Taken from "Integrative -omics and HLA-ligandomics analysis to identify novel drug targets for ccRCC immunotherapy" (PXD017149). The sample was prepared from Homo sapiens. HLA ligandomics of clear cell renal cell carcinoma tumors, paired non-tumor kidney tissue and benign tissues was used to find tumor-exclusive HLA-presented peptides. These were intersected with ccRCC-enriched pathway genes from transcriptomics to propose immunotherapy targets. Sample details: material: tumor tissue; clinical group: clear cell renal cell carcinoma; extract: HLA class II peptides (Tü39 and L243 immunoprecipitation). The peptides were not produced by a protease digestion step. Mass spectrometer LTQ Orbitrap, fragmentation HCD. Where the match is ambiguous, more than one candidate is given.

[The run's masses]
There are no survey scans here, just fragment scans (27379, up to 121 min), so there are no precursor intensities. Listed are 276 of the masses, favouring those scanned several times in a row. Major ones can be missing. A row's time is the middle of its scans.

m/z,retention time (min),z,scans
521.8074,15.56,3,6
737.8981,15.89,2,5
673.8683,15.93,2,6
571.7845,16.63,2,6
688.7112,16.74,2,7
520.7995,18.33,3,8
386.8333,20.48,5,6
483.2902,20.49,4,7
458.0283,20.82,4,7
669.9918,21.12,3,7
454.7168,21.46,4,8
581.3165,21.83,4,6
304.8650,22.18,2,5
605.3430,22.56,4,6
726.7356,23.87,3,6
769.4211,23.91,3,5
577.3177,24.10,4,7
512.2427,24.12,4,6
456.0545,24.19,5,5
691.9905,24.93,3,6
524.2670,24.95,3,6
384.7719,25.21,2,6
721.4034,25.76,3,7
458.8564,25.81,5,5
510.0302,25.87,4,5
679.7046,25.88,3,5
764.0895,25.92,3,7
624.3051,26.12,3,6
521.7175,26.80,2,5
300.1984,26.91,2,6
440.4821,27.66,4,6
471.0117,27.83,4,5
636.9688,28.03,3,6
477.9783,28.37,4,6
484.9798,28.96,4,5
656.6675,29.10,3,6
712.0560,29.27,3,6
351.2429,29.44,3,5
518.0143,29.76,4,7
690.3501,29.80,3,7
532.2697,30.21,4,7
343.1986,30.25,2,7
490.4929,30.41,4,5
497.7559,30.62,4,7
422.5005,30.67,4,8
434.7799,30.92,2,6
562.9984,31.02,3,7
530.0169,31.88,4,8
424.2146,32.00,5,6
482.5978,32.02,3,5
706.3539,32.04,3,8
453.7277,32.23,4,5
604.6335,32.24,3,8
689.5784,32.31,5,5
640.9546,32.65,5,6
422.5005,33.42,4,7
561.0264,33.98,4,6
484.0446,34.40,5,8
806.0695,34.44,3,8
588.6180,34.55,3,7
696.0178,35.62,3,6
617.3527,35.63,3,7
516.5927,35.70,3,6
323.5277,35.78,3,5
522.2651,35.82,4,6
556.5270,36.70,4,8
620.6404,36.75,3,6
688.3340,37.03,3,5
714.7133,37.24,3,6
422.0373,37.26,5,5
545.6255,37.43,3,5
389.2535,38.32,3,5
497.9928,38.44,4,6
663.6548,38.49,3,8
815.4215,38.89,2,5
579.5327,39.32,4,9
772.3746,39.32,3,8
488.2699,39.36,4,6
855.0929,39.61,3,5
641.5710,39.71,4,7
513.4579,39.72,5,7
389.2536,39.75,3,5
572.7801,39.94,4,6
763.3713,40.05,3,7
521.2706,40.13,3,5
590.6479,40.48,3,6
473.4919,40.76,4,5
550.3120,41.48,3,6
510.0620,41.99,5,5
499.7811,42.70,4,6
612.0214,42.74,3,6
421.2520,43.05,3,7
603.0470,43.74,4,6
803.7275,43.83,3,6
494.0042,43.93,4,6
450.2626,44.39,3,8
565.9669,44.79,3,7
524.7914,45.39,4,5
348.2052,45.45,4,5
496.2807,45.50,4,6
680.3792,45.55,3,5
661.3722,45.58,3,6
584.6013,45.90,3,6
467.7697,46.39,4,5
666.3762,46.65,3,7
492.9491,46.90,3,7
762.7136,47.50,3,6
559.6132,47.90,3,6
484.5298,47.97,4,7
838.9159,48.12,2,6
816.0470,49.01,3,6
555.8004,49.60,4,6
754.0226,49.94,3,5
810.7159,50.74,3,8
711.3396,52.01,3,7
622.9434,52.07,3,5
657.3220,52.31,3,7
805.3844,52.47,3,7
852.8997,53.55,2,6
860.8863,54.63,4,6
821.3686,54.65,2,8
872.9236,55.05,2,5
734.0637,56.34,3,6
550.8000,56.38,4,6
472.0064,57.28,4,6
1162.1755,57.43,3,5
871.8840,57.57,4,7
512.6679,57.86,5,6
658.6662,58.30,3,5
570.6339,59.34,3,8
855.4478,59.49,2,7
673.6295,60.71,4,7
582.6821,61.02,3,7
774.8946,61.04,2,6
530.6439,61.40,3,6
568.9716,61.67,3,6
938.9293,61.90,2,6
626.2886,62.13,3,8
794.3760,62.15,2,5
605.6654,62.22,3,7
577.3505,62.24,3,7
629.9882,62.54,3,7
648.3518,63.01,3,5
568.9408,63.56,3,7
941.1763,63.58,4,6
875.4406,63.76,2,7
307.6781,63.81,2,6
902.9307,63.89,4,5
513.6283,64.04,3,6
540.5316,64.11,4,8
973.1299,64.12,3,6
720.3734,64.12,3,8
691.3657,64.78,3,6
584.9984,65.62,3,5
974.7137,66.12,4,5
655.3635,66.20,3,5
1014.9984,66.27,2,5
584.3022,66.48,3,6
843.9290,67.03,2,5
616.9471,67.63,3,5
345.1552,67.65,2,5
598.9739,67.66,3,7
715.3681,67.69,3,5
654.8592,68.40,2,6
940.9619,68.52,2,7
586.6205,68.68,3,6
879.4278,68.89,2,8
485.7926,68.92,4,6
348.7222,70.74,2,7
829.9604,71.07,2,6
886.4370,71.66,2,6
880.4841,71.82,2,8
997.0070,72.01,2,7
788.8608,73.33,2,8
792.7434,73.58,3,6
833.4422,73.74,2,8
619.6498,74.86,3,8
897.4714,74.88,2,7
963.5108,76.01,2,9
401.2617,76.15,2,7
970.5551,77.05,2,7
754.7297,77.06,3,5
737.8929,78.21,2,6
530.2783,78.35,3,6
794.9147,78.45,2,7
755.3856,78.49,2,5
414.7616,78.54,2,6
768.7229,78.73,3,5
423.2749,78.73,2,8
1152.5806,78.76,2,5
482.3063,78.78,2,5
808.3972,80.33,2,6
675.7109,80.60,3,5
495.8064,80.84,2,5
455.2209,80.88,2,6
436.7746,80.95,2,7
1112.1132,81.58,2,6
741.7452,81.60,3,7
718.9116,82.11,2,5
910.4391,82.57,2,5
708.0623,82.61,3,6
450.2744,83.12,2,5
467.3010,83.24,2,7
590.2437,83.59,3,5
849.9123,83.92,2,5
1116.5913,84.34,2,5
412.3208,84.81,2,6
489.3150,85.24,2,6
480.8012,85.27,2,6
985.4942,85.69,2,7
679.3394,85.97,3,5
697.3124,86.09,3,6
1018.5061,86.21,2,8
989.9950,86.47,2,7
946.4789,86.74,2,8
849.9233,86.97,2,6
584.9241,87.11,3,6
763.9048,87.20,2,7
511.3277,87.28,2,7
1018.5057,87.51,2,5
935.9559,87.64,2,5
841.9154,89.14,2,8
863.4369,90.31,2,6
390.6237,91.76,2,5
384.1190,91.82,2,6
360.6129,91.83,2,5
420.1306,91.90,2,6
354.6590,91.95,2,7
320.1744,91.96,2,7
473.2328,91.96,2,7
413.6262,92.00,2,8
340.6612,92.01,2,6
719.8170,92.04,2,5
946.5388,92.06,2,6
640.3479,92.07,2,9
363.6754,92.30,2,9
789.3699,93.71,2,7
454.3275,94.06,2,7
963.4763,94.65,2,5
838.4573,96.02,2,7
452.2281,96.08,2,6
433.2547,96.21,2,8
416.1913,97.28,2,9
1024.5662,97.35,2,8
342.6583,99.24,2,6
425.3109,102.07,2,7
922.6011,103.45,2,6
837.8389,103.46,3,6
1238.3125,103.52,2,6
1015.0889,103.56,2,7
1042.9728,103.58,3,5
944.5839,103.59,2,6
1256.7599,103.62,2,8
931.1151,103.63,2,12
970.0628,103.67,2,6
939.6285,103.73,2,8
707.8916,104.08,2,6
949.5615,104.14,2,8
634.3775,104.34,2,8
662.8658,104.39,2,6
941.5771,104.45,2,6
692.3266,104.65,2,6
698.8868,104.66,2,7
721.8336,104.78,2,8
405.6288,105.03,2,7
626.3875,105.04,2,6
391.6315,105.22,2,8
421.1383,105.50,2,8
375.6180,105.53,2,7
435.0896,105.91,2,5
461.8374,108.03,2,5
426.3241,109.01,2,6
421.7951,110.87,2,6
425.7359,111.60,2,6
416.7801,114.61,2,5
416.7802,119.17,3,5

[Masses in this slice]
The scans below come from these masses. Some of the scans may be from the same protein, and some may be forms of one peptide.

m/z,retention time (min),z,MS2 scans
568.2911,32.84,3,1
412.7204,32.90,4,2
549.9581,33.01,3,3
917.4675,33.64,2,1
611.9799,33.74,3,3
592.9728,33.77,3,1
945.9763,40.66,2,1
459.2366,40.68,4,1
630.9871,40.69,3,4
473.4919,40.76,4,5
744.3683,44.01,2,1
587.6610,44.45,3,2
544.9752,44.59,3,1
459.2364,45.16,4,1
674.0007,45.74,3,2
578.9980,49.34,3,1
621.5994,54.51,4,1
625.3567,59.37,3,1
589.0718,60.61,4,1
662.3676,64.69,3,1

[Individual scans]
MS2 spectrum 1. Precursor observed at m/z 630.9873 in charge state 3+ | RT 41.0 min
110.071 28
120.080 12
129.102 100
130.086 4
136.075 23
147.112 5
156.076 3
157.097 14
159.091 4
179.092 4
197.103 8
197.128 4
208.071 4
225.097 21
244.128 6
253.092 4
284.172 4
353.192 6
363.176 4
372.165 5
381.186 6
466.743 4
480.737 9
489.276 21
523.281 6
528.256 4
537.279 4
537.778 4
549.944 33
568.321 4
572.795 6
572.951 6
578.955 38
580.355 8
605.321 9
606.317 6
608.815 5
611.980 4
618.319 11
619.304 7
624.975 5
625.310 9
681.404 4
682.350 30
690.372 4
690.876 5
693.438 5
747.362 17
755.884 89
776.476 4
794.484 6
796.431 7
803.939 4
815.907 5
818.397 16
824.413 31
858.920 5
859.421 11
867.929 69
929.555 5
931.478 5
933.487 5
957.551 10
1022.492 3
Identified fragments: 489.276 is y4; 618.319 is y5; 747.362 is y6; 818.397 is y7; 931.478 is y8; 608.815 is y10²⁺; 682.350 is y11²⁺; 755.884 is y12²⁺; 824.413 is y13²⁺; 549.944 is y13³⁺; 867.929 is y14²⁺; 578.955 is y14³⁺; 611.980 is y15³⁺; 157.097 is b2; 244.128 is b3; 381.186 is b4; 528.256 is b5; 480.737 is b8²⁺; 537.279 is b9²⁺; 572.795 is b10²⁺; 815.907 is y13-NH3²⁺; 858.920 is y14-H2O²⁺; 859.421 is y14-NH3²⁺; 363.176 is b4-H2O; 129.102 is a2; 353.192 is a4; 625.310 is parent-NH3³⁺; 197.103 is internal SH-CO; 225.097 is internal SH; 372.165 is internal SHF; 110.071 is Imm-H; 120.080 is Imm-F; 537.778 is b9²⁺ M+1
Likeliest peptide: GVSHFFRELAEEKREG
Match confidence: 0.99
Protein: Ferritin light chain (FTL, P02792)

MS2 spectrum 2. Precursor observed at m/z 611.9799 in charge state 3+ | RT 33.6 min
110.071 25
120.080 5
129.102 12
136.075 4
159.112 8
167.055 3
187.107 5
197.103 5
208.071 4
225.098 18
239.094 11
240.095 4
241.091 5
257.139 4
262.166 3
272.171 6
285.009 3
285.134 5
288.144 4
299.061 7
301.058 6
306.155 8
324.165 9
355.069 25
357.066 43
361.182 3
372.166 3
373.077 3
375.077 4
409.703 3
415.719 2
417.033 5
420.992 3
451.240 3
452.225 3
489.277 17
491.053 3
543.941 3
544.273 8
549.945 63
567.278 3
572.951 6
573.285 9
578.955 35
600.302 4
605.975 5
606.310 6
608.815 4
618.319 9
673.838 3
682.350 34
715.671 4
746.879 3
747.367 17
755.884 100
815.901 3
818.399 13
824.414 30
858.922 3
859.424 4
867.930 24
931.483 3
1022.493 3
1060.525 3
Compared with scan 1, the neutral mass is about 57.02 Da lighter. The peaks in common include scan 1's y7, y8, y11²⁺, y12²⁺, y13²⁺, y13³⁺, y14²⁺ and y14³⁺. Shifted by that mass, divided by the ion's charge: scan 1's b3 to 187.107 (b2 here), b4 to 324.165 (b3 here), b8²⁺ to 452.225 (b7²⁺ here).
Identified fragments: 361.182 is y3; 489.277 is y4; 618.319 is y5; 747.367 is y6; 818.399 is y7; 409.703 is y7²⁺; 931.483 is y8; 1060.525 is y9; 682.350 is y11²⁺; 755.884 is y12²⁺; 824.414 is y13²⁺; 549.945 is y13³⁺; 867.930 is y14²⁺; 578.955 is y14³⁺; 187.107 is b2; 324.165 is b3; 452.225 is b7²⁺; 673.838 is y11-NH3²⁺; 746.879 is y12-H2O²⁺; 815.901 is y13-NH3²⁺; 858.922 is y14-H2O²⁺; 859.424 is y14-NH3²⁺; 306.155 is b3-H2O; 159.112 is a2; 605.975 is parent-H2O³⁺; 197.103 is internal SH-CO; 225.098 is internal SH; 257.139 is internal HF-CO; 285.134 is internal HF; 372.166 is internal SHF; 110.071 is Imm-H; 120.080 is Imm-F; 606.310 is parent-H2O³⁺ M+1
Likeliest peptide: VSHFFRELAEEKREG
Match confidence: 0.99
Protein: Ferritin light chain (FTL, P02792)

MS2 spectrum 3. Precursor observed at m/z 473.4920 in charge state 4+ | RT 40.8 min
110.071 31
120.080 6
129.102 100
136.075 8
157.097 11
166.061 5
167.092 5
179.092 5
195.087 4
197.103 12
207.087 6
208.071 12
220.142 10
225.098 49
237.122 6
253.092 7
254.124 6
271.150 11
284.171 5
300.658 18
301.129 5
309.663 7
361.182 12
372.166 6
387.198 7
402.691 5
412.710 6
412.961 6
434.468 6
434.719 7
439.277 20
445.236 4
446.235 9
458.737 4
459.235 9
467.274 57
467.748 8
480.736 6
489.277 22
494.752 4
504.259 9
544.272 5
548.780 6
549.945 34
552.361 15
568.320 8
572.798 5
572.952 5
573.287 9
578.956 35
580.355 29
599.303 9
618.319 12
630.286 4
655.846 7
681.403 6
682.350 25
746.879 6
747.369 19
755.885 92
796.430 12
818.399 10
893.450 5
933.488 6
The same neutral mass as scan 1, at another charge and at about the same time. Shared peaks include scan 1's b10²⁺, y4, y5, y7, y11²⁺, y12²⁺, y13³⁺ and y14³⁺.
Identified fragments: 361.182 is y3; 489.277 is y4; 618.319 is y5; 309.663 is y5²⁺; 818.399 is y7; 682.350 is y11²⁺; 755.885 is y12²⁺; 504.259 is y12³⁺; 549.945 is y13³⁺; 412.710 is y13⁴⁺; 578.956 is y14³⁺; 434.468 is y14⁴⁺; 459.235 is y15⁴⁺; 157.097 is b2; 480.736 is b8²⁺; 572.798 is b10²⁺; 300.658 is y5-H2O²⁺; 746.879 is y12-H2O²⁺; 129.102 is a2; 197.103 is internal SH-CO; 207.087 is internal SH-H2O; 225.098 is internal SH; 372.166 is internal SHF; 110.071 is Imm-H; 120.080 is Imm-F; 412.961 is y13⁴⁺ M+1; 434.719 is y14⁴⁺ M+1
Likeliest peptide: GVSHFFRELAEEKREG
Match confidence: 0.99
Protein: Ferritin light chain (FTL, P02792)

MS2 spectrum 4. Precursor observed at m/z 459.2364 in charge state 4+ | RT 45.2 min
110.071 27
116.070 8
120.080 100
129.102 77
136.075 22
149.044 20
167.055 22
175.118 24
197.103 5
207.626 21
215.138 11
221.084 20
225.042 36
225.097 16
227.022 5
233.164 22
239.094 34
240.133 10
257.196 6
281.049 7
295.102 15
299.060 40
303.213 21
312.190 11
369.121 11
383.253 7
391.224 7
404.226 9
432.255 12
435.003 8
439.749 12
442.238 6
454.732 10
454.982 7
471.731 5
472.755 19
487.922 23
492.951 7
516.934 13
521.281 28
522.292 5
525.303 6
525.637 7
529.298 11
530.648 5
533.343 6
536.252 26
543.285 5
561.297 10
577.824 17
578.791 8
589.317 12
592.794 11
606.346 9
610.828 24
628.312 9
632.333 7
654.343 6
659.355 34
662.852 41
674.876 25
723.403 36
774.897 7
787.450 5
Identified fragments: 175.118 is y1; 303.213 is y2; 432.255 is y3; 561.297 is y4; 632.333 is y5; 589.317 is y9²⁺; 662.852 is y10²⁺; 442.238 is y10³⁺; 487.922 is y11³⁺; 774.897 is y12²⁺; 516.934 is y12³⁺; 207.626 is y3-H2O²⁺; 543.285 is y4-H2O; 654.343 is y10-NH3²⁺; 471.731 is b8-H2O²⁺; 536.252 is b9-H2O²⁺; 592.794 is b10-H2O²⁺; 628.312 is b11-H2O²⁺; 454.732 is parent-H2O⁴⁺; 454.982 is parent-NH3⁴⁺; 110.071 is Imm-H; 120.080 is Imm-F
Likeliest peptide: EGVSHFFRELAEEKR
Match confidence: 0.99
Protein: Ferritin light chain (FTL, P02792)

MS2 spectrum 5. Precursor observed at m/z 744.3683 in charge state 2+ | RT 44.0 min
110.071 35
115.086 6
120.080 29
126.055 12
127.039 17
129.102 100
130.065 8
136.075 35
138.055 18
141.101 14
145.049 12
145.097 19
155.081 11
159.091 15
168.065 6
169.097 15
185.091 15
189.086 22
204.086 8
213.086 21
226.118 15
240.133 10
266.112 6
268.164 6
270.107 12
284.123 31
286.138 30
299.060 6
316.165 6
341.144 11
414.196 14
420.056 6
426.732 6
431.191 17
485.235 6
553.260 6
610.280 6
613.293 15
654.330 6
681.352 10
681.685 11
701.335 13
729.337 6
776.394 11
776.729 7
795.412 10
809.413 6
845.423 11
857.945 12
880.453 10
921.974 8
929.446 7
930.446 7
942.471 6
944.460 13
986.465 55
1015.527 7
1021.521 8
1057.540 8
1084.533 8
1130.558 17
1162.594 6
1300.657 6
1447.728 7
Identified fragments: 729.337 is y6; 944.460 is y8; 1057.540 is y9; 213.086 is b2; 284.123 is b3; 431.191 is b4; 613.293 is b11²⁺; 266.112 is b3-H2O; 185.091 is a2; 316.165 is internal PAF; 110.071 is Imm-H; 120.080 is Imm-F
Likeliest peptide: DPAFISKTNNHIM
Match confidence: 0.99
Protein: Heparin cofactor 2 (SERPIND1, P05546)

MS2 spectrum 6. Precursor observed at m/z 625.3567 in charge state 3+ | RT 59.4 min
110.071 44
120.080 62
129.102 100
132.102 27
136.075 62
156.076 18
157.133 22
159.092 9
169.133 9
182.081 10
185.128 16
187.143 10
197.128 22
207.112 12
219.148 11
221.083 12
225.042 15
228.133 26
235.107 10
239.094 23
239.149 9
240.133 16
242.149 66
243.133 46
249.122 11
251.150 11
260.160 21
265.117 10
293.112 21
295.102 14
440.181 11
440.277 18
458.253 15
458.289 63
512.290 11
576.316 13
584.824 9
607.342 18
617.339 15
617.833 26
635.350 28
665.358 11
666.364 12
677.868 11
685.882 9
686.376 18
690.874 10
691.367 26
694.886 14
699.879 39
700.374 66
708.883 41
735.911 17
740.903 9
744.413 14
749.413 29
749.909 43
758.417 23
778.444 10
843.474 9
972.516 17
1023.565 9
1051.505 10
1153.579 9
Identified fragments: 132.102 is y1; 260.160 is y2; 584.824 is b9²⁺; 635.350 is b10²⁺; 708.883 is b11²⁺; 758.417 is b12²⁺; 242.149 is y2-H2O; 243.133 is y2-NH3; 239.149 is b2-H2O; 240.133 is b2-NH3; 120.080 is b2-H2O²⁺; 1023.565 is b8-NH3; 576.316 is b9-NH3²⁺; 699.879 is b11-H2O²⁺; 700.374 is b11-NH3²⁺; 749.413 is b12-H2O²⁺; 749.909 is b12-NH3²⁺; 228.133 is internal VQ; 249.122 is internal TF; 251.150 is internal IH; 110.071 is Imm-H; 136.075 is Imm-Y
Likeliest peptide: QKKEIHLYQTFVVQL
Match confidence: 0.90
Protein: Cytokine receptor common subunit gamma (IL2RG, P31785)

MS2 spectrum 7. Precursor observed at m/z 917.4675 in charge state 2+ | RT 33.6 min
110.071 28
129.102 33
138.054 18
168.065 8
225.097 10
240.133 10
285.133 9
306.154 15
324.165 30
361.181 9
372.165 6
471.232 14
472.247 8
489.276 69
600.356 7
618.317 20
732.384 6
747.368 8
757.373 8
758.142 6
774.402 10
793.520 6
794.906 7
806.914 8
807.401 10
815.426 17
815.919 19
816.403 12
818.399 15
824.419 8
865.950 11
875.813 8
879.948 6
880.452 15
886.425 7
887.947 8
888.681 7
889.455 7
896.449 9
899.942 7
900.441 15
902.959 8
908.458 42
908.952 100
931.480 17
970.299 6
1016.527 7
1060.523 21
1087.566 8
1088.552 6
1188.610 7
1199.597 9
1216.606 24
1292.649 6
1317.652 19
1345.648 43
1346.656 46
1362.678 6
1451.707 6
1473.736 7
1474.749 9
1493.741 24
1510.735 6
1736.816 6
The same neutral mass as scan 2, in a different charge state and at about the same time. Recurring here: that scan's b3, y3, y4, y5, y7, y8, y9 and y13²⁺.
Identified fragments: 361.181 is y3; 489.276 is y4; 618.317 is y5; 818.399 is y7; 931.480 is y8; 1060.523 is y9; 824.419 is y13²⁺; 324.165 is b3; 471.232 is b4; 774.402 is b6; 1016.527 is b8; 1087.566 is b9; 1216.606 is b10; 1345.648 is b11; 1473.736 is b12; 815.426 is b13²⁺; 879.948 is b14²⁺; 472.247 is y4-NH3; 1346.656 is y11-NH3; 1493.741 is y12-NH3; 306.154 is b3-H2O; 757.373 is b6-NH3; 886.425 is b7-NH3; 806.914 is b13-NH3²⁺; 1188.610 is a10; 1317.652 is a11; 908.458 is parent-H2O²⁺; 908.952 is parent-NH3²⁺; 225.097 is internal SH; 285.133 is internal HF; 372.165 is internal SHF; 110.071 is Imm-H; 1474.749 is b12 M+1
Likeliest peptide: VSHFFRELAEEKREG
Match confidence: 0.99
Protein: Ferritin light chain (FTL, P02792)

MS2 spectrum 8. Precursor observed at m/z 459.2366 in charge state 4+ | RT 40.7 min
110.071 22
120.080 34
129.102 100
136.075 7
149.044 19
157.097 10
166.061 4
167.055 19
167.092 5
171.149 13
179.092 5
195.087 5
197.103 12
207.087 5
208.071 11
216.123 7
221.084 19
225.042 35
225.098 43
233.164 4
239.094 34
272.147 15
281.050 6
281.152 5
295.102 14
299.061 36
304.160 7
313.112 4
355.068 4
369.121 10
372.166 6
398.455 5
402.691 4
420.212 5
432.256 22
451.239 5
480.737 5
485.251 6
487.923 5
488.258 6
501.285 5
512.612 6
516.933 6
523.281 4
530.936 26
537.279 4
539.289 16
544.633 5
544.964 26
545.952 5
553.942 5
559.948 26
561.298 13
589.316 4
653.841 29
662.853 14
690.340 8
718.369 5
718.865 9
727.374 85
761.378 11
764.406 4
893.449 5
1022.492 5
Compared with scan 3, the neutral mass is about 57.02 Da lighter. Recurring here: scan 3's b2 and b8²⁺. Moved by the same mass, divided by the ion's charge: that scan's y3 to 304.160 (y2 here), y4 to 432.256 (y3 here), y5 to 561.298 (y4 here), y5²⁺ to 281.152 (y4²⁺ here), y7 to 761.378 (y6 here).
Identified fragments: 304.160 is y2; 432.256 is y3; 561.298 is y4; 281.152 is y4²⁺; 690.340 is y5; 761.378 is y6; 653.841 is y10²⁺; 727.374 is y11²⁺; 485.251 is y11³⁺; 530.936 is y12³⁺; 398.455 is y12⁴⁺; 559.948 is y13³⁺; 420.212 is y13⁴⁺; 157.097 is b2; 480.737 is b8²⁺; 537.279 is b9²⁺; 272.147 is y4-H2O²⁺; 718.369 is y11-H2O²⁺; 718.865 is y11-NH3²⁺; 129.102 is a2; 197.103 is internal SH-CO; 207.087 is internal SH-H2O; 225.098 is internal SH; 372.166 is internal SHF; 110.071 is Imm-H; 120.080 is Imm-F
Likeliest peptide: GVSHFFRELAEEKRE
Match confidence: 0.99
Protein: Ferritin light chain (FTL, P02792)

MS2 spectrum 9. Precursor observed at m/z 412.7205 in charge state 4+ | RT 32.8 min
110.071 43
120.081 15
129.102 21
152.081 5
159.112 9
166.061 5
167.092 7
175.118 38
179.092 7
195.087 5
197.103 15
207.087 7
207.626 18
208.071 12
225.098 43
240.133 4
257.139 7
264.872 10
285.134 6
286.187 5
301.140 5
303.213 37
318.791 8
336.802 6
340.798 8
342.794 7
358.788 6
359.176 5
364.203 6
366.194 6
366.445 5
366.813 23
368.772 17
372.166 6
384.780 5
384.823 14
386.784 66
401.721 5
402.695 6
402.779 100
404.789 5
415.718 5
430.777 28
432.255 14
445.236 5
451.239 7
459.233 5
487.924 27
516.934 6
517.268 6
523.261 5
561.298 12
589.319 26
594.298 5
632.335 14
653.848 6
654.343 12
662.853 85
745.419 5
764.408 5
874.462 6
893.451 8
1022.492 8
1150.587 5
Against scan 4, the neutral mass is about 186.06 Da lighter. Shared peaks include scan 4's y2, y3, y4, y5, y9²⁺, y10²⁺, y11³⁺ and y12³⁺.
Identified fragments: 175.118 is y1; 303.213 is y2; 432.255 is y3; 561.298 is y4; 632.335 is y5; 745.419 is y6; 874.462 is y7; 589.319 is y9²⁺; 662.853 is y10²⁺; 487.924 is y11³⁺; 366.194 is y11⁴⁺; 516.934 is y12³⁺; 286.187 is y2-NH3; 207.626 is y3-H2O²⁺; 653.848 is y10-H2O²⁺; 654.343 is y10-NH3²⁺; 159.112 is a2; 197.103 is internal SH-CO; 207.087 is internal SH-H2O; 225.098 is internal SH; 257.139 is internal HF-CO; 285.134 is internal HF; 372.166 is internal SHF; 110.071 is Imm-H; 120.081 is Imm-F; 366.445 is y11⁴⁺ M+1; 517.268 is y12³⁺ M+1
Likeliest peptide: VSHFFRELAEEKR
Match confidence: 0.99
Protein: Ferritin light chain (FTL, P02792)

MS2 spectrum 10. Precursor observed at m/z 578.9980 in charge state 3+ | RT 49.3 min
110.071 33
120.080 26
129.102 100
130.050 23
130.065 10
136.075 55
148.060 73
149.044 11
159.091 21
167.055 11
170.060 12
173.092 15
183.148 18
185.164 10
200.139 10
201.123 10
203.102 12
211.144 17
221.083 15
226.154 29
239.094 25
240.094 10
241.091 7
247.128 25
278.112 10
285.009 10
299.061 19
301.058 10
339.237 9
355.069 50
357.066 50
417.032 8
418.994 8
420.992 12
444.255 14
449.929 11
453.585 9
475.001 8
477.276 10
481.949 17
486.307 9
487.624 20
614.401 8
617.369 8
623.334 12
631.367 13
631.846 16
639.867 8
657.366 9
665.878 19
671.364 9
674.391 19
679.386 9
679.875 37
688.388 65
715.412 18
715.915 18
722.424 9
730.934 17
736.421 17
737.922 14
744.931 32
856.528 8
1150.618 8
Identified fragments: 148.060 is y1; 247.128 is y2; 211.144 is b2; 339.237 is b3; 486.307 is b4; 614.401 is b5; 856.528 is b7; 631.367 is b10²⁺; 688.388 is b11²⁺; 744.931 is b12²⁺; 130.050 is y1-H2O; 679.386 is b11-H2O²⁺; 679.875 is b11-NH3²⁺; 736.421 is b12-NH3²⁺; 183.148 is a2; 120.080 is Imm-F; 136.075 is Imm-Y
Likeliest peptide: LPKFKLEKNYNLVE
Match confidence: 0.99
Protein: Heparin cofactor 2 (SERPIND1, P05546)

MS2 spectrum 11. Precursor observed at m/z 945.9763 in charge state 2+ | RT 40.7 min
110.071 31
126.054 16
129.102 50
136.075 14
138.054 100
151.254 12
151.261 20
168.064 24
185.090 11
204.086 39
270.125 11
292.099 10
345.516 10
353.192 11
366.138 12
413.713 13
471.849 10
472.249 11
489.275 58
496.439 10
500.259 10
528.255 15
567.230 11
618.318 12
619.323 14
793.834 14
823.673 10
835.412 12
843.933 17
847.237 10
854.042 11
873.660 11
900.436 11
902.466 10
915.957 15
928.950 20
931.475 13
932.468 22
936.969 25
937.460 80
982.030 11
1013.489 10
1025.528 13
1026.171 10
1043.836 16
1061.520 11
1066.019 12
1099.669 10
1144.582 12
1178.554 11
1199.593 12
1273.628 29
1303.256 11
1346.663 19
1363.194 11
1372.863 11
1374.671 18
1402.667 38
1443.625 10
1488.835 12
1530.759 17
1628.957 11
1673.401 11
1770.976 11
Same neutral mass as scan 1, at another charge and at about the same time. Shared peaks include scan 1's b5, y4, y5 and y8.
Identified fragments: 489.275 is y4; 618.318 is y5; 931.475 is y8; 528.255 is b5; 1144.582 is b10; 1273.628 is b11; 1402.667 is b12; 1530.759 is b13; 843.933 is b14²⁺; 472.249 is y4-NH3; 1199.593 is y10-NH3; 1346.663 is y11-NH3; 835.412 is b14-NH3²⁺; 129.102 is a2; 500.259 is a5; 1374.671 is a12; 936.969 is parent-H2O²⁺; 937.460 is parent-NH3²⁺; 110.071 is Imm-H
Likeliest peptide: GVSHFFRELAEEKREG
Match confidence: 0.90
Protein: Ferritin light chain (FTL, P02792)

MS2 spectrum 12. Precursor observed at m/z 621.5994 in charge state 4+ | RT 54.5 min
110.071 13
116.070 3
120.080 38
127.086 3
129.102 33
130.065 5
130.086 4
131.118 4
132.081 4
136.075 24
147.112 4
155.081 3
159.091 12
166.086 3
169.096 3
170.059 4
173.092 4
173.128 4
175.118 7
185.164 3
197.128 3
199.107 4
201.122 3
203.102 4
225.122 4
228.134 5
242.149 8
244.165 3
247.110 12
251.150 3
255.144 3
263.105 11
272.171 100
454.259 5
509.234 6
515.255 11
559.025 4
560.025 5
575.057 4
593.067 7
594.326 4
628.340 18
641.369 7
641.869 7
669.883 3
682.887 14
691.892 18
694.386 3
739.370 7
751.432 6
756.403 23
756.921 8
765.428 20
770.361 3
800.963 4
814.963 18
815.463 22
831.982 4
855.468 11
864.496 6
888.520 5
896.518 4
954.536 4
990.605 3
Identified fragments: 175.118 is y1; 272.171 is y2; 515.255 is y4; 628.340 is y5; 756.403 is y6; 855.468 is y7; 954.536 is y8; 242.149 is b2; 990.605 is b8; 641.369 is b10²⁺; 691.892 is b11²⁺; 765.428 is b12²⁺; 814.963 is b13²⁺; 864.496 is b14²⁺; 255.144 is y2-NH3; 739.370 is y6-NH3; 225.122 is b2-NH3; 682.887 is b11-H2O²⁺; 756.921 is b12-NH3²⁺; 228.134 is internal VQ; 251.150 is internal IH; 110.071 is Imm-H; 120.080 is Imm-F; 136.075 is Imm-Y; 641.869 is b10²⁺ M+1; 815.463 is b13²⁺ M+1
Likeliest peptide: LQKKEIHLYQTFVVQLQDPR
Match confidence: 0.99
Protein: Cytokine receptor common subunit gamma (IL2RG, P31785)

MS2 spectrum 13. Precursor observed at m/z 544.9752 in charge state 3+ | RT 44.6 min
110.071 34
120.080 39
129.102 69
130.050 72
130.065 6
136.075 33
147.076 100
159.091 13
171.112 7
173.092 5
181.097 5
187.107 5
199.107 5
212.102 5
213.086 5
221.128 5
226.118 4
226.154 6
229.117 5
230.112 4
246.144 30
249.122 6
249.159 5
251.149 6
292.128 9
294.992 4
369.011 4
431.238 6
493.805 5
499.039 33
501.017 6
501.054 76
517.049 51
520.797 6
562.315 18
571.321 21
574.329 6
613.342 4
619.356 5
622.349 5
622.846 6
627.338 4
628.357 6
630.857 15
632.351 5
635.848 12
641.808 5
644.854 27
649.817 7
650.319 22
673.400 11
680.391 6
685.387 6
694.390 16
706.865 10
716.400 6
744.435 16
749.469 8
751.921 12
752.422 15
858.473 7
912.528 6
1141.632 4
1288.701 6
Identified fragments: 147.076 is y1; 246.144 is y2; 129.102 is b2²⁺; 749.469 is b6; 912.528 is b7; 520.797 is b8²⁺; 1141.632 is b9; 571.321 is b9²⁺; 1288.701 is b10; 644.854 is b10²⁺; 694.390 is b11²⁺; 130.050 is y1-NH3; 229.117 is y2-NH3; 619.356 is b5-NH3; 562.315 is b9-H2O²⁺; 635.848 is b10-H2O²⁺; 685.387 is b11-H2O²⁺; 212.102 is internal QT-H2O; 221.128 is internal TF-CO; 230.112 is internal QT; 249.122 is internal TF; 251.149 is internal IH; 292.128 is internal YQ; 110.071 is Imm-H; 120.080 is Imm-F; 136.075 is Imm-Y
Likeliest peptide: KKEIHLYQTFVVQ
Match confidence: 0.99
Protein: Cytokine receptor common subunit gamma (IL2RG, P31785)
Probable co-eluting peptide: ERAFKAWAVARLSQ (3+, m/z 544.97): 574.329 is y5; 632.351 is b5; 673.400 is y6; 744.435 is y7

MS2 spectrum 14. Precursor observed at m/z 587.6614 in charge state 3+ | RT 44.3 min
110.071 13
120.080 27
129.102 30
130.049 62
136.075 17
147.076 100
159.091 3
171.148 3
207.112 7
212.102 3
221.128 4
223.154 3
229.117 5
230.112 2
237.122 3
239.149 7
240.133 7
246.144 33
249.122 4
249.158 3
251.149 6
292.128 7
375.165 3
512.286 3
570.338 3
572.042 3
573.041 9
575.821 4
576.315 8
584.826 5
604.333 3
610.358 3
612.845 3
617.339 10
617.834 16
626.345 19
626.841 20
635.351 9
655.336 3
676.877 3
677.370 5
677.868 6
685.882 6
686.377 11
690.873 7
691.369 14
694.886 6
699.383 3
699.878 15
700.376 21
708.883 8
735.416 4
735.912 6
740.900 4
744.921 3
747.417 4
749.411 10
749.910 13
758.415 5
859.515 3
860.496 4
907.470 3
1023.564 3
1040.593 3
Compared with scan 6, the neutral mass is about 113.09 Da lighter. The peaks in common include that scan's b9²⁺, b10²⁺, b11²⁺ and b12²⁺. Shifted by that mass: scan 6's y2 to 147.076 (y1 here).
Identified fragments: 147.076 is y1; 246.144 is y2; 1040.593 is b8; 584.826 is b9²⁺; 635.351 is b10²⁺; 708.883 is b11²⁺; 758.415 is b12²⁺; 130.049 is y1-NH3; 229.117 is y2-NH3; 239.149 is b2-H2O; 240.133 is b2-NH3; 120.080 is b2-H2O²⁺; 610.358 is b5-NH3; 747.417 is b6-NH3; 859.515 is b7-H2O; 860.496 is b7-NH3; 1023.564 is b8-NH3; 512.286 is b8-NH3²⁺; 575.821 is b9-H2O²⁺; 576.315 is b9-NH3²⁺; 626.345 is b10-H2O²⁺; 626.841 is b10-NH3²⁺; 699.878 is b11-H2O²⁺; 700.376 is b11-NH3²⁺; 749.411 is b12-H2O²⁺; 749.910 is b12-NH3²⁺; 212.102 is internal QT-H2O; 221.128 is internal TF-CO; 223.154 is internal IH-CO; 230.112 is internal QT; 249.122 is internal TF; 251.149 is internal IH; 292.128 is internal YQ; 110.071 is Imm-H; 136.075 is Imm-Y
Likeliest peptide: QKKEIHLYQTFVVQ
Match confidence: 0.90
Protein: Cytokine receptor common subunit gamma (IL2RG, P31785)

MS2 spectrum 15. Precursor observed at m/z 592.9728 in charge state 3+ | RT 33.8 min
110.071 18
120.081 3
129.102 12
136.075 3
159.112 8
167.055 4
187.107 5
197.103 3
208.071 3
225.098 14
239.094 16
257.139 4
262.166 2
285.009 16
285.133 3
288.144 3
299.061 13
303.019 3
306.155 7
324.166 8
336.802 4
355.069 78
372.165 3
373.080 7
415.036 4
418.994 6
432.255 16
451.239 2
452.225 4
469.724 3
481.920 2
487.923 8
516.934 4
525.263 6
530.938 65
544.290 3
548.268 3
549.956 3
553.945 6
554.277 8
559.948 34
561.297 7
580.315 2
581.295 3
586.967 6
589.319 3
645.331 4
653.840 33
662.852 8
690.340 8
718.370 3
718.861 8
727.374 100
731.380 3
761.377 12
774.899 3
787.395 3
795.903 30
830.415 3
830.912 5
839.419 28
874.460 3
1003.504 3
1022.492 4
Compared with scan 8, the neutral mass is about 57.02 Da lighter. Recurring here: that scan's y3, y4, y5, y6, y10²⁺, y11²⁺, y12³⁺ and y13³⁺. Moved by the same mass, divided by the ion's charge: scan 8's b8²⁺ to 452.225 (b7²⁺ here).
Identified fragments: 432.255 is y3; 561.297 is y4; 690.340 is y5; 761.377 is y6; 874.460 is y7; 1003.504 is y8; 653.840 is y10²⁺; 727.374 is y11²⁺; 795.903 is y12²⁺; 530.938 is y12³⁺; 839.419 is y13²⁺; 559.948 is y13³⁺; 187.107 is b2; 324.166 is b3; 452.225 is b7²⁺; 544.290 is b9²⁺; 645.331 is y10-NH3²⁺; 718.370 is y11-H2O²⁺; 718.861 is y11-NH3²⁺; 787.395 is y12-NH3²⁺; 830.415 is y13-H2O²⁺; 830.912 is y13-NH3²⁺; 306.155 is b3-H2O; 159.112 is a2; 586.967 is parent-H2O³⁺; 197.103 is internal SH-CO; 225.098 is internal SH; 257.139 is internal HF-CO; 285.133 is internal HF; 372.165 is internal SHF; 110.071 is Imm-H; 120.081 is Imm-F
Likeliest peptide: VSHFFRELAEEKRE
Match confidence: 0.99
Protein: Ferritin light chain (FTL, P02792)

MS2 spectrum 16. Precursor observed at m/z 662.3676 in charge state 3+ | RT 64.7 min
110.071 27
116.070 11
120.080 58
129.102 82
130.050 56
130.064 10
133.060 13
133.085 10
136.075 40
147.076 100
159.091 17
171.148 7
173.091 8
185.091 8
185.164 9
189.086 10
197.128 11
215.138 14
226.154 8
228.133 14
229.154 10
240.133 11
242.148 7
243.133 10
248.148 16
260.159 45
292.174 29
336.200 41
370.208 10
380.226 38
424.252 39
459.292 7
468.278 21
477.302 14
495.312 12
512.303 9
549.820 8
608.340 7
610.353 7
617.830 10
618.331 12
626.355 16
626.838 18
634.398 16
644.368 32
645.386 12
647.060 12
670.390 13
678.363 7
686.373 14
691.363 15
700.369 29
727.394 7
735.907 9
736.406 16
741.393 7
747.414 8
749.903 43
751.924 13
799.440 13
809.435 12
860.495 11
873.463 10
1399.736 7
Identified fragments: 147.076 is y1; 260.159 is y2; 809.435 is y13²⁺; 240.133 is b2; 610.353 is b5; 747.414 is b6; 860.495 is b7; 626.838 is b10²⁺; 1399.736 is b11; 700.369 is b11²⁺; 749.903 is b12²⁺; 799.440 is b13²⁺; 130.050 is y1-NH3; 242.148 is y2-H2O; 243.133 is y2-NH3; 370.208 is y3-H2O; 735.907 is y12-H2O²⁺; 617.830 is b10-H2O²⁺; 691.363 is b11-H2O²⁺; 741.393 is b12-NH3²⁺; 228.133 is internal VQ; 110.071 is Imm-H; 120.080 is Imm-F; 136.075 is Imm-Y; 618.331 is b10-H2O²⁺ M+1; 736.406 is y12-H2O²⁺ M+1
Likeliest peptide: [-17.0265]-QKKEIHLYQTFVVQLQ
Match confidence: 0.99
Protein: Cytokine receptor common subunit gamma (IL2RG, P31785)

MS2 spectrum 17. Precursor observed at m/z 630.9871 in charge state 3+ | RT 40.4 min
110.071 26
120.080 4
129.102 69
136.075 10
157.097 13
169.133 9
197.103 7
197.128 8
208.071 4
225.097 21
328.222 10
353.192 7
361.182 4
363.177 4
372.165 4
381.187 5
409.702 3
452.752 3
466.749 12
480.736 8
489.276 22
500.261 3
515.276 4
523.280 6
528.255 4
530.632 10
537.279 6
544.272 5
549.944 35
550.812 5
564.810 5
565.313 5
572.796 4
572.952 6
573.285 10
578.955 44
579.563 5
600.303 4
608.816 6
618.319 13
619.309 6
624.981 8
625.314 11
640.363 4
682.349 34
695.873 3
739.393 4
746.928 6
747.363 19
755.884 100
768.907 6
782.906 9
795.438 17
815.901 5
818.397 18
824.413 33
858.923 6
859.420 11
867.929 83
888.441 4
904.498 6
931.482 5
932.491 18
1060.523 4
The same neutral mass as scan 3, in a different charge state and at about the same time. The peaks in common include scan 3's y3, y4, y5, y7, y11²⁺, y12²⁺, y13³⁺ and y14³⁺.
Identified fragments: 361.182 is y3; 489.276 is y4; 618.319 is y5; 747.363 is y6; 818.397 is y7; 409.702 is y7²⁺; 931.482 is y8; 1060.523 is y9; 608.816 is y10²⁺; 682.349 is y11²⁺; 755.884 is y12²⁺; 824.413 is y13²⁺; 549.944 is y13³⁺; 867.929 is y14²⁺; 578.955 is y14³⁺; 157.097 is b2; 381.187 is b4; 528.255 is b5; 480.736 is b8²⁺; 537.279 is b9²⁺; 572.796 is b10²⁺; 600.303 is y5-H2O; 815.901 is y13-NH3²⁺; 858.923 is y14-H2O²⁺; 859.420 is y14-NH3²⁺; 363.177 is b4-H2O; 129.102 is a2; 353.192 is a4; 500.261 is a5; 624.981 is parent-H2O³⁺; 625.314 is parent-NH3³⁺; 197.103 is internal SH-CO; 225.097 is internal SH; 372.165 is internal SHF; 110.071 is Imm-H; 120.080 is Imm-F
Likeliest peptide: GVSHFFRELAEEKREG
Match confidence: 0.99
Protein: Ferritin light chain (FTL, P02792)

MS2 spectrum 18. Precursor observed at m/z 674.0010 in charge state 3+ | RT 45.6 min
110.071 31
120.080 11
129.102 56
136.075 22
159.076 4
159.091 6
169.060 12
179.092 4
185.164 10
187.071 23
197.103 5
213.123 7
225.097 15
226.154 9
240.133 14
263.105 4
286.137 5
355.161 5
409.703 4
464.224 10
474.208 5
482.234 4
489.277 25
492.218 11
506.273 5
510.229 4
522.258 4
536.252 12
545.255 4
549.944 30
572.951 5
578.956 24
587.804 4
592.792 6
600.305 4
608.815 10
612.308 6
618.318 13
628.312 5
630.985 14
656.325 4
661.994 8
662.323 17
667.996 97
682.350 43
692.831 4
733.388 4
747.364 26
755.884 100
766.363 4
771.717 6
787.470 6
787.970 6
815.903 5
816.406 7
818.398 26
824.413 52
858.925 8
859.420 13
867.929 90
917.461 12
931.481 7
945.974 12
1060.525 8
Compared with scan 1, this peptide measures about 129.04 Da heavier. Shared peaks include that scan's y7, y8, y10²⁺, y11²⁺, y12²⁺, y13²⁺, y14²⁺ and y14³⁺. Shifted by that mass, divided by the ion's charge: scan 1's b2 to 286.137 (b3 here), b4 to 510.229 (b5 here), b8²⁺ to 545.255 (b9²⁺ here).
Identified fragments: 489.277 is y4; 618.318 is y5; 747.364 is y6; 818.398 is y7; 409.703 is y7²⁺; 931.481 is y8; 1060.525 is y9; 608.815 is y10²⁺; 682.350 is y11²⁺; 755.884 is y12²⁺; 824.413 is y13²⁺; 867.929 is y14²⁺; 578.956 is y14³⁺; 917.461 is y15²⁺; 945.974 is y16²⁺; 630.985 is y16³⁺; 187.071 is b2; 286.137 is b3; 510.229 is b5; 545.255 is b9²⁺; 766.363 is b13²⁺; 600.305 is y5-H2O; 815.903 is y13-NH3²⁺; 858.925 is y14-H2O²⁺; 859.420 is y14-NH3²⁺; 169.060 is b2-H2O; 355.161 is b4-H2O; 492.218 is b5-H2O; 536.252 is b9-H2O²⁺; 592.792 is b10-H2O²⁺; 628.312 is b11-H2O²⁺; 692.831 is b12-H2O²⁺; 159.076 is a2; 482.234 is a5; 667.996 is parent-H2O³⁺; 197.103 is internal SH-CO; 225.097 is internal SH; 110.071 is Imm-H; 120.080 is Imm-F; 816.406 is y13-NH3²⁺ M+1
Likeliest peptide: EGVSHFFRELAEEKREG
Match confidence: 0.99
Protein: Ferritin light chain (FTL, P02792)

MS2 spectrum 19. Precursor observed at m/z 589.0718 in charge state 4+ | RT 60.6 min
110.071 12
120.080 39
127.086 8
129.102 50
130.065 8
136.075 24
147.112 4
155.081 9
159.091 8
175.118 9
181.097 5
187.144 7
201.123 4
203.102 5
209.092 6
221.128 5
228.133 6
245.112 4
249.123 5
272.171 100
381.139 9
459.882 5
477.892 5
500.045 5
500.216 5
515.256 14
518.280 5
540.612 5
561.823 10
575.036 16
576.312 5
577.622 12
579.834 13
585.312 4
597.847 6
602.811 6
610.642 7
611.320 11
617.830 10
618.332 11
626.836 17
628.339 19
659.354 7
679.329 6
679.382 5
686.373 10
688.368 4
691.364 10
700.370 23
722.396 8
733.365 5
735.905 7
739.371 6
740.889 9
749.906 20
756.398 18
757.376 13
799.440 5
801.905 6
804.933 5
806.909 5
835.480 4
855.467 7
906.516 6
Against scan 16, the neutral mass is about 368.18 Da heavier. Shared peaks include scan 16's b10²⁺, b11²⁺, b12²⁺ and b13²⁺. Shifted by that mass: that scan's y1 to 515.256 (y4 here), y2 to 628.339 (y5 here).
Identified fragments: 175.118 is y1; 272.171 is y2; 515.256 is y4; 628.339 is y5; 756.398 is y6; 855.467 is y7; 576.312 is b9²⁺; 626.836 is b10²⁺; 700.370 is b11²⁺; 749.906 is b12²⁺; 799.440 is b13²⁺; 611.320 is y5-NH3; 739.371 is y6-NH3; 617.830 is b10-H2O²⁺; 691.364 is b11-H2O²⁺; 221.128 is internal TF-CO; 228.133 is internal VQ; 249.123 is internal TF; 110.071 is Imm-H; 120.080 is Imm-F; 136.075 is Imm-Y; 618.332 is b10-H2O²⁺ M+1
Likeliest peptide: [-17.0265]-QKKEIHLYQTFVVQLQDPR
Match confidence: 0.99
Protein: Cytokine receptor common subunit gamma (IL2RG, P31785)

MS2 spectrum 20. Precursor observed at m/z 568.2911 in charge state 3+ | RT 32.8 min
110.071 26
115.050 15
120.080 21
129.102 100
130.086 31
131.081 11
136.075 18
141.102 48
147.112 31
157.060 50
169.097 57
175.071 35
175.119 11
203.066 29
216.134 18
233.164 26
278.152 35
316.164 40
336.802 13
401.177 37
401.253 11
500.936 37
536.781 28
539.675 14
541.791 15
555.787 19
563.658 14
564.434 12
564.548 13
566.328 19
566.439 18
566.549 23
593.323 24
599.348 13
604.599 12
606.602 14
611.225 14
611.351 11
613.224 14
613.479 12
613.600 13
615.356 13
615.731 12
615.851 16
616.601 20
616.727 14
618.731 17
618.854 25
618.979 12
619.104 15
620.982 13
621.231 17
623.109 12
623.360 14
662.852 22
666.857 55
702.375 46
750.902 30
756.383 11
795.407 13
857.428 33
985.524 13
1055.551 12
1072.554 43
Identified fragments: 147.112 is y1; 278.152 is y2; 756.383 is y6; 857.428 is y7; 985.524 is y8; 1072.554 is y9; 536.781 is y9²⁺; 593.323 is y10²⁺; 666.857 is y11²⁺; 702.375 is y12²⁺; 750.902 is y13²⁺; 500.936 is y13³⁺; 203.066 is b2; 129.102 is y1-H2O; 130.086 is y1-NH3; 175.071 is a2; 316.164 is internal PAF; 110.071 is Imm-H; 120.080 is Imm-F
Likeliest peptide: SDPAFISKTNNHIMK
Match confidence: 0.99
Protein: Heparin cofactor 2 (SERPIND1, P05546)

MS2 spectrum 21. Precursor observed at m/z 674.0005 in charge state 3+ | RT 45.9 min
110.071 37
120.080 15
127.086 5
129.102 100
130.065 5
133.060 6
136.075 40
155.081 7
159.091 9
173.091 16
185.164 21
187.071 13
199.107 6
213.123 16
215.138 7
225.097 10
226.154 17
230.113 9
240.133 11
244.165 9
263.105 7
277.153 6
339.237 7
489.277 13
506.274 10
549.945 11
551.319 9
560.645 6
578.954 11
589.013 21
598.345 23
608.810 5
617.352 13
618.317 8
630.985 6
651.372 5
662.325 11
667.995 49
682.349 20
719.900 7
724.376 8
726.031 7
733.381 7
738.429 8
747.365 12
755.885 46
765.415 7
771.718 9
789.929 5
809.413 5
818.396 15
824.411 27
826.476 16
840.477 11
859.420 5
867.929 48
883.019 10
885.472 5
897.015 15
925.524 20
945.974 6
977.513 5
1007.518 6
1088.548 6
Same precursor as scan 18 and at about the same time. The peaks in common include that scan's y10²⁺, y11²⁺, y12²⁺, y13²⁺, y14²⁺, y14³⁺, y16²⁺ and y16³⁺.
Identified fragments: 489.277 is y4; 618.317 is y5; 747.365 is y6; 818.396 is y7; 608.810 is y10²⁺; 682.349 is y11²⁺; 755.885 is y12²⁺; 824.411 is y13²⁺; 867.929 is y14²⁺; 578.954 is y14³⁺; 945.974 is y16²⁺; 630.985 is y16³⁺; 187.071 is b2; 859.420 is y14-NH3²⁺; 667.995 is parent-H2O³⁺; 110.071 is Imm-H; 120.080 is Imm-F
Likeliest peptide: EGVSHFFRELAEEKREG
Match confidence: 0.99
Protein: Ferritin light chain (FTL, P02792)

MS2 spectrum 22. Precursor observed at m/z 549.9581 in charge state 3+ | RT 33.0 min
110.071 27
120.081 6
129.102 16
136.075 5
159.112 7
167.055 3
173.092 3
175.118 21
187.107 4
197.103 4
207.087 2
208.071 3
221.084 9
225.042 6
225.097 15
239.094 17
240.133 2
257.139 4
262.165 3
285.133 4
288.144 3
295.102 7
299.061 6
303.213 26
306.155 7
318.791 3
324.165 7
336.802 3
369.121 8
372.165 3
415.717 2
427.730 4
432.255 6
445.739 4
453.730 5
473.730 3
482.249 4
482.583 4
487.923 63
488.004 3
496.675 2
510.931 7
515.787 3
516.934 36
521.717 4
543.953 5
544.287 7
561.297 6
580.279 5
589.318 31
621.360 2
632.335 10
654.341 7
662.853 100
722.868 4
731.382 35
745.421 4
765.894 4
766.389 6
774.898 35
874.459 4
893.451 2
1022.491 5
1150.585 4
The same neutral mass as scan 9, in a different charge state and at about the same time. Shared peaks include that scan's y4, y5, y6, y7, y9²⁺, y10²⁺, y11³⁺ and y12³⁺.
Identified fragments: 175.118 is y1; 303.213 is y2; 432.255 is y3; 561.297 is y4; 632.335 is y5; 745.421 is y6; 874.459 is y7; 515.787 is y8²⁺; 589.318 is y9²⁺; 662.853 is y10²⁺; 731.382 is y11²⁺; 487.923 is y11³⁺; 774.898 is y12²⁺; 516.934 is y12³⁺; 187.107 is b2; 324.165 is b3; 544.287 is b9²⁺; 654.341 is y10-NH3²⁺; 722.868 is y11-NH3²⁺; 765.894 is y12-H2O²⁺; 766.389 is y12-NH3²⁺; 306.155 is b3-H2O; 159.112 is a2; 543.953 is parent-H2O³⁺; 197.103 is internal SH-CO; 207.087 is internal SH-H2O; 225.097 is internal SH; 257.139 is internal HF-CO; 285.133 is internal HF; 372.165 is internal SHF; 110.071 is Imm-H; 120.081 is Imm-F
Likeliest peptide: VSHFFRELAEEKR
Match confidence: 0.99
Protein: Ferritin light chain (FTL, P02792)

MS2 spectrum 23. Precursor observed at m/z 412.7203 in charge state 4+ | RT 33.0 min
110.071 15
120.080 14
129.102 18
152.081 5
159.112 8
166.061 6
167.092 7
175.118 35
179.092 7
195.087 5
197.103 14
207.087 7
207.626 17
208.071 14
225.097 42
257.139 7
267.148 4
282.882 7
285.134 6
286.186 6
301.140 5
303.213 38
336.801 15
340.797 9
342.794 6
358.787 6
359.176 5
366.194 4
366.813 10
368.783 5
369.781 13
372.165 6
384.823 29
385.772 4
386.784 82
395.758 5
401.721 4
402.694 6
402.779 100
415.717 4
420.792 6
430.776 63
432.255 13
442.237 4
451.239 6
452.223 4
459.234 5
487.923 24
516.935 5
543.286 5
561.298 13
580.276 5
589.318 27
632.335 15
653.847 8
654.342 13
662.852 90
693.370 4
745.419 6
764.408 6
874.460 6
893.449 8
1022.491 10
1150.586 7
Same neutral mass as scan 22, at another charge and at about the same time. Recurring here: scan 22's y4, y5, y6, y7, y9²⁺, y10²⁺, y11³⁺ and y12³⁺.
Identified fragments: 175.118 is y1; 303.213 is y2; 432.255 is y3; 561.298 is y4; 632.335 is y5; 745.419 is y6; 874.460 is y7; 589.318 is y9²⁺; 662.852 is y10²⁺; 442.237 is y10³⁺; 487.923 is y11³⁺; 366.194 is y11⁴⁺; 516.935 is y12³⁺; 452.223 is b7²⁺; 286.186 is y2-NH3; 207.626 is y3-H2O²⁺; 543.286 is y4-H2O; 653.847 is y10-H2O²⁺; 654.342 is y10-NH3²⁺; 159.112 is a2; 372.165 is internal SHF; 110.071 is Imm-H; 120.080 is Imm-F
Likeliest peptide: VSHFFRELAEEKR
Match confidence: 0.99
Protein: Ferritin light chain (FTL, P02792)

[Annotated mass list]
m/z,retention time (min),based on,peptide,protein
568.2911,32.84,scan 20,SDPAFISKTNNHIMK,SERPIND1
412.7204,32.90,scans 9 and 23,VSHFFRELAEEKR,FTL
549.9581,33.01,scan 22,VSHFFRELAEEKR,FTL
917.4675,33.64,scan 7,VSHFFRELAEEKREG,FTL
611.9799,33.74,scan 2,VSHFFRELAEEKREG,FTL
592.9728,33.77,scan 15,VSHFFRELAEEKRE,FTL
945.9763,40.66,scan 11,GVSHFFRELAEEKREG,FTL
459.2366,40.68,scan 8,GVSHFFRELAEEKRE,FTL
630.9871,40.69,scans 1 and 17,GVSHFFRELAEEKREG,FTL
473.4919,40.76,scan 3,GVSHFFRELAEEKREG,FTL
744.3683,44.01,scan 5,DPAFISKTNNHIM,SERPIND1
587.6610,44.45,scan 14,QKKEIHLYQTFVVQ,IL2RG
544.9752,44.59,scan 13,KKEIHLYQTFVVQ,IL2RG
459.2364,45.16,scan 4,EGVSHFFRELAEEKR,FTL
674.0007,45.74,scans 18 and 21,EGVSHFFRELAEEKREG,FTL
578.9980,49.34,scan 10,LPKFKLEKNYNLVE,SERPIND1
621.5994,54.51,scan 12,LQKKEIHLYQTFVVQLQDPR,IL2RG
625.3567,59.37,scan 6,QKKEIHLYQTFVVQL,IL2RG
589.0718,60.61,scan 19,[-17.0265]-QKKEIHLYQTFVVQLQDPR,IL2RG
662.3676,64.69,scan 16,[-17.0265]-QKKEIHLYQTFVVQLQ,IL2RG

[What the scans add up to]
- Scans 1, 2, 3, 4, 7, 8, 9, 11, 15, 17, 18, 21, 22 and 23: 7 peptides of Ferritin light chain (FTL, P02792). These scans cover residues 46-62 of its 175 residues.
- Scans 5, 10 and 20: 3 peptides of Heparin cofactor 2 (SERPIND1, P05546). These scans cover residues 254-268 and 394-407 of its 499 residues.
- Scans 6, 12, 13, 14, 16 and 19: 6 peptides of Cytokine receptor common subunit gamma (IL2RG, P31785). These scans cover residues 117-136 of its 369 residues.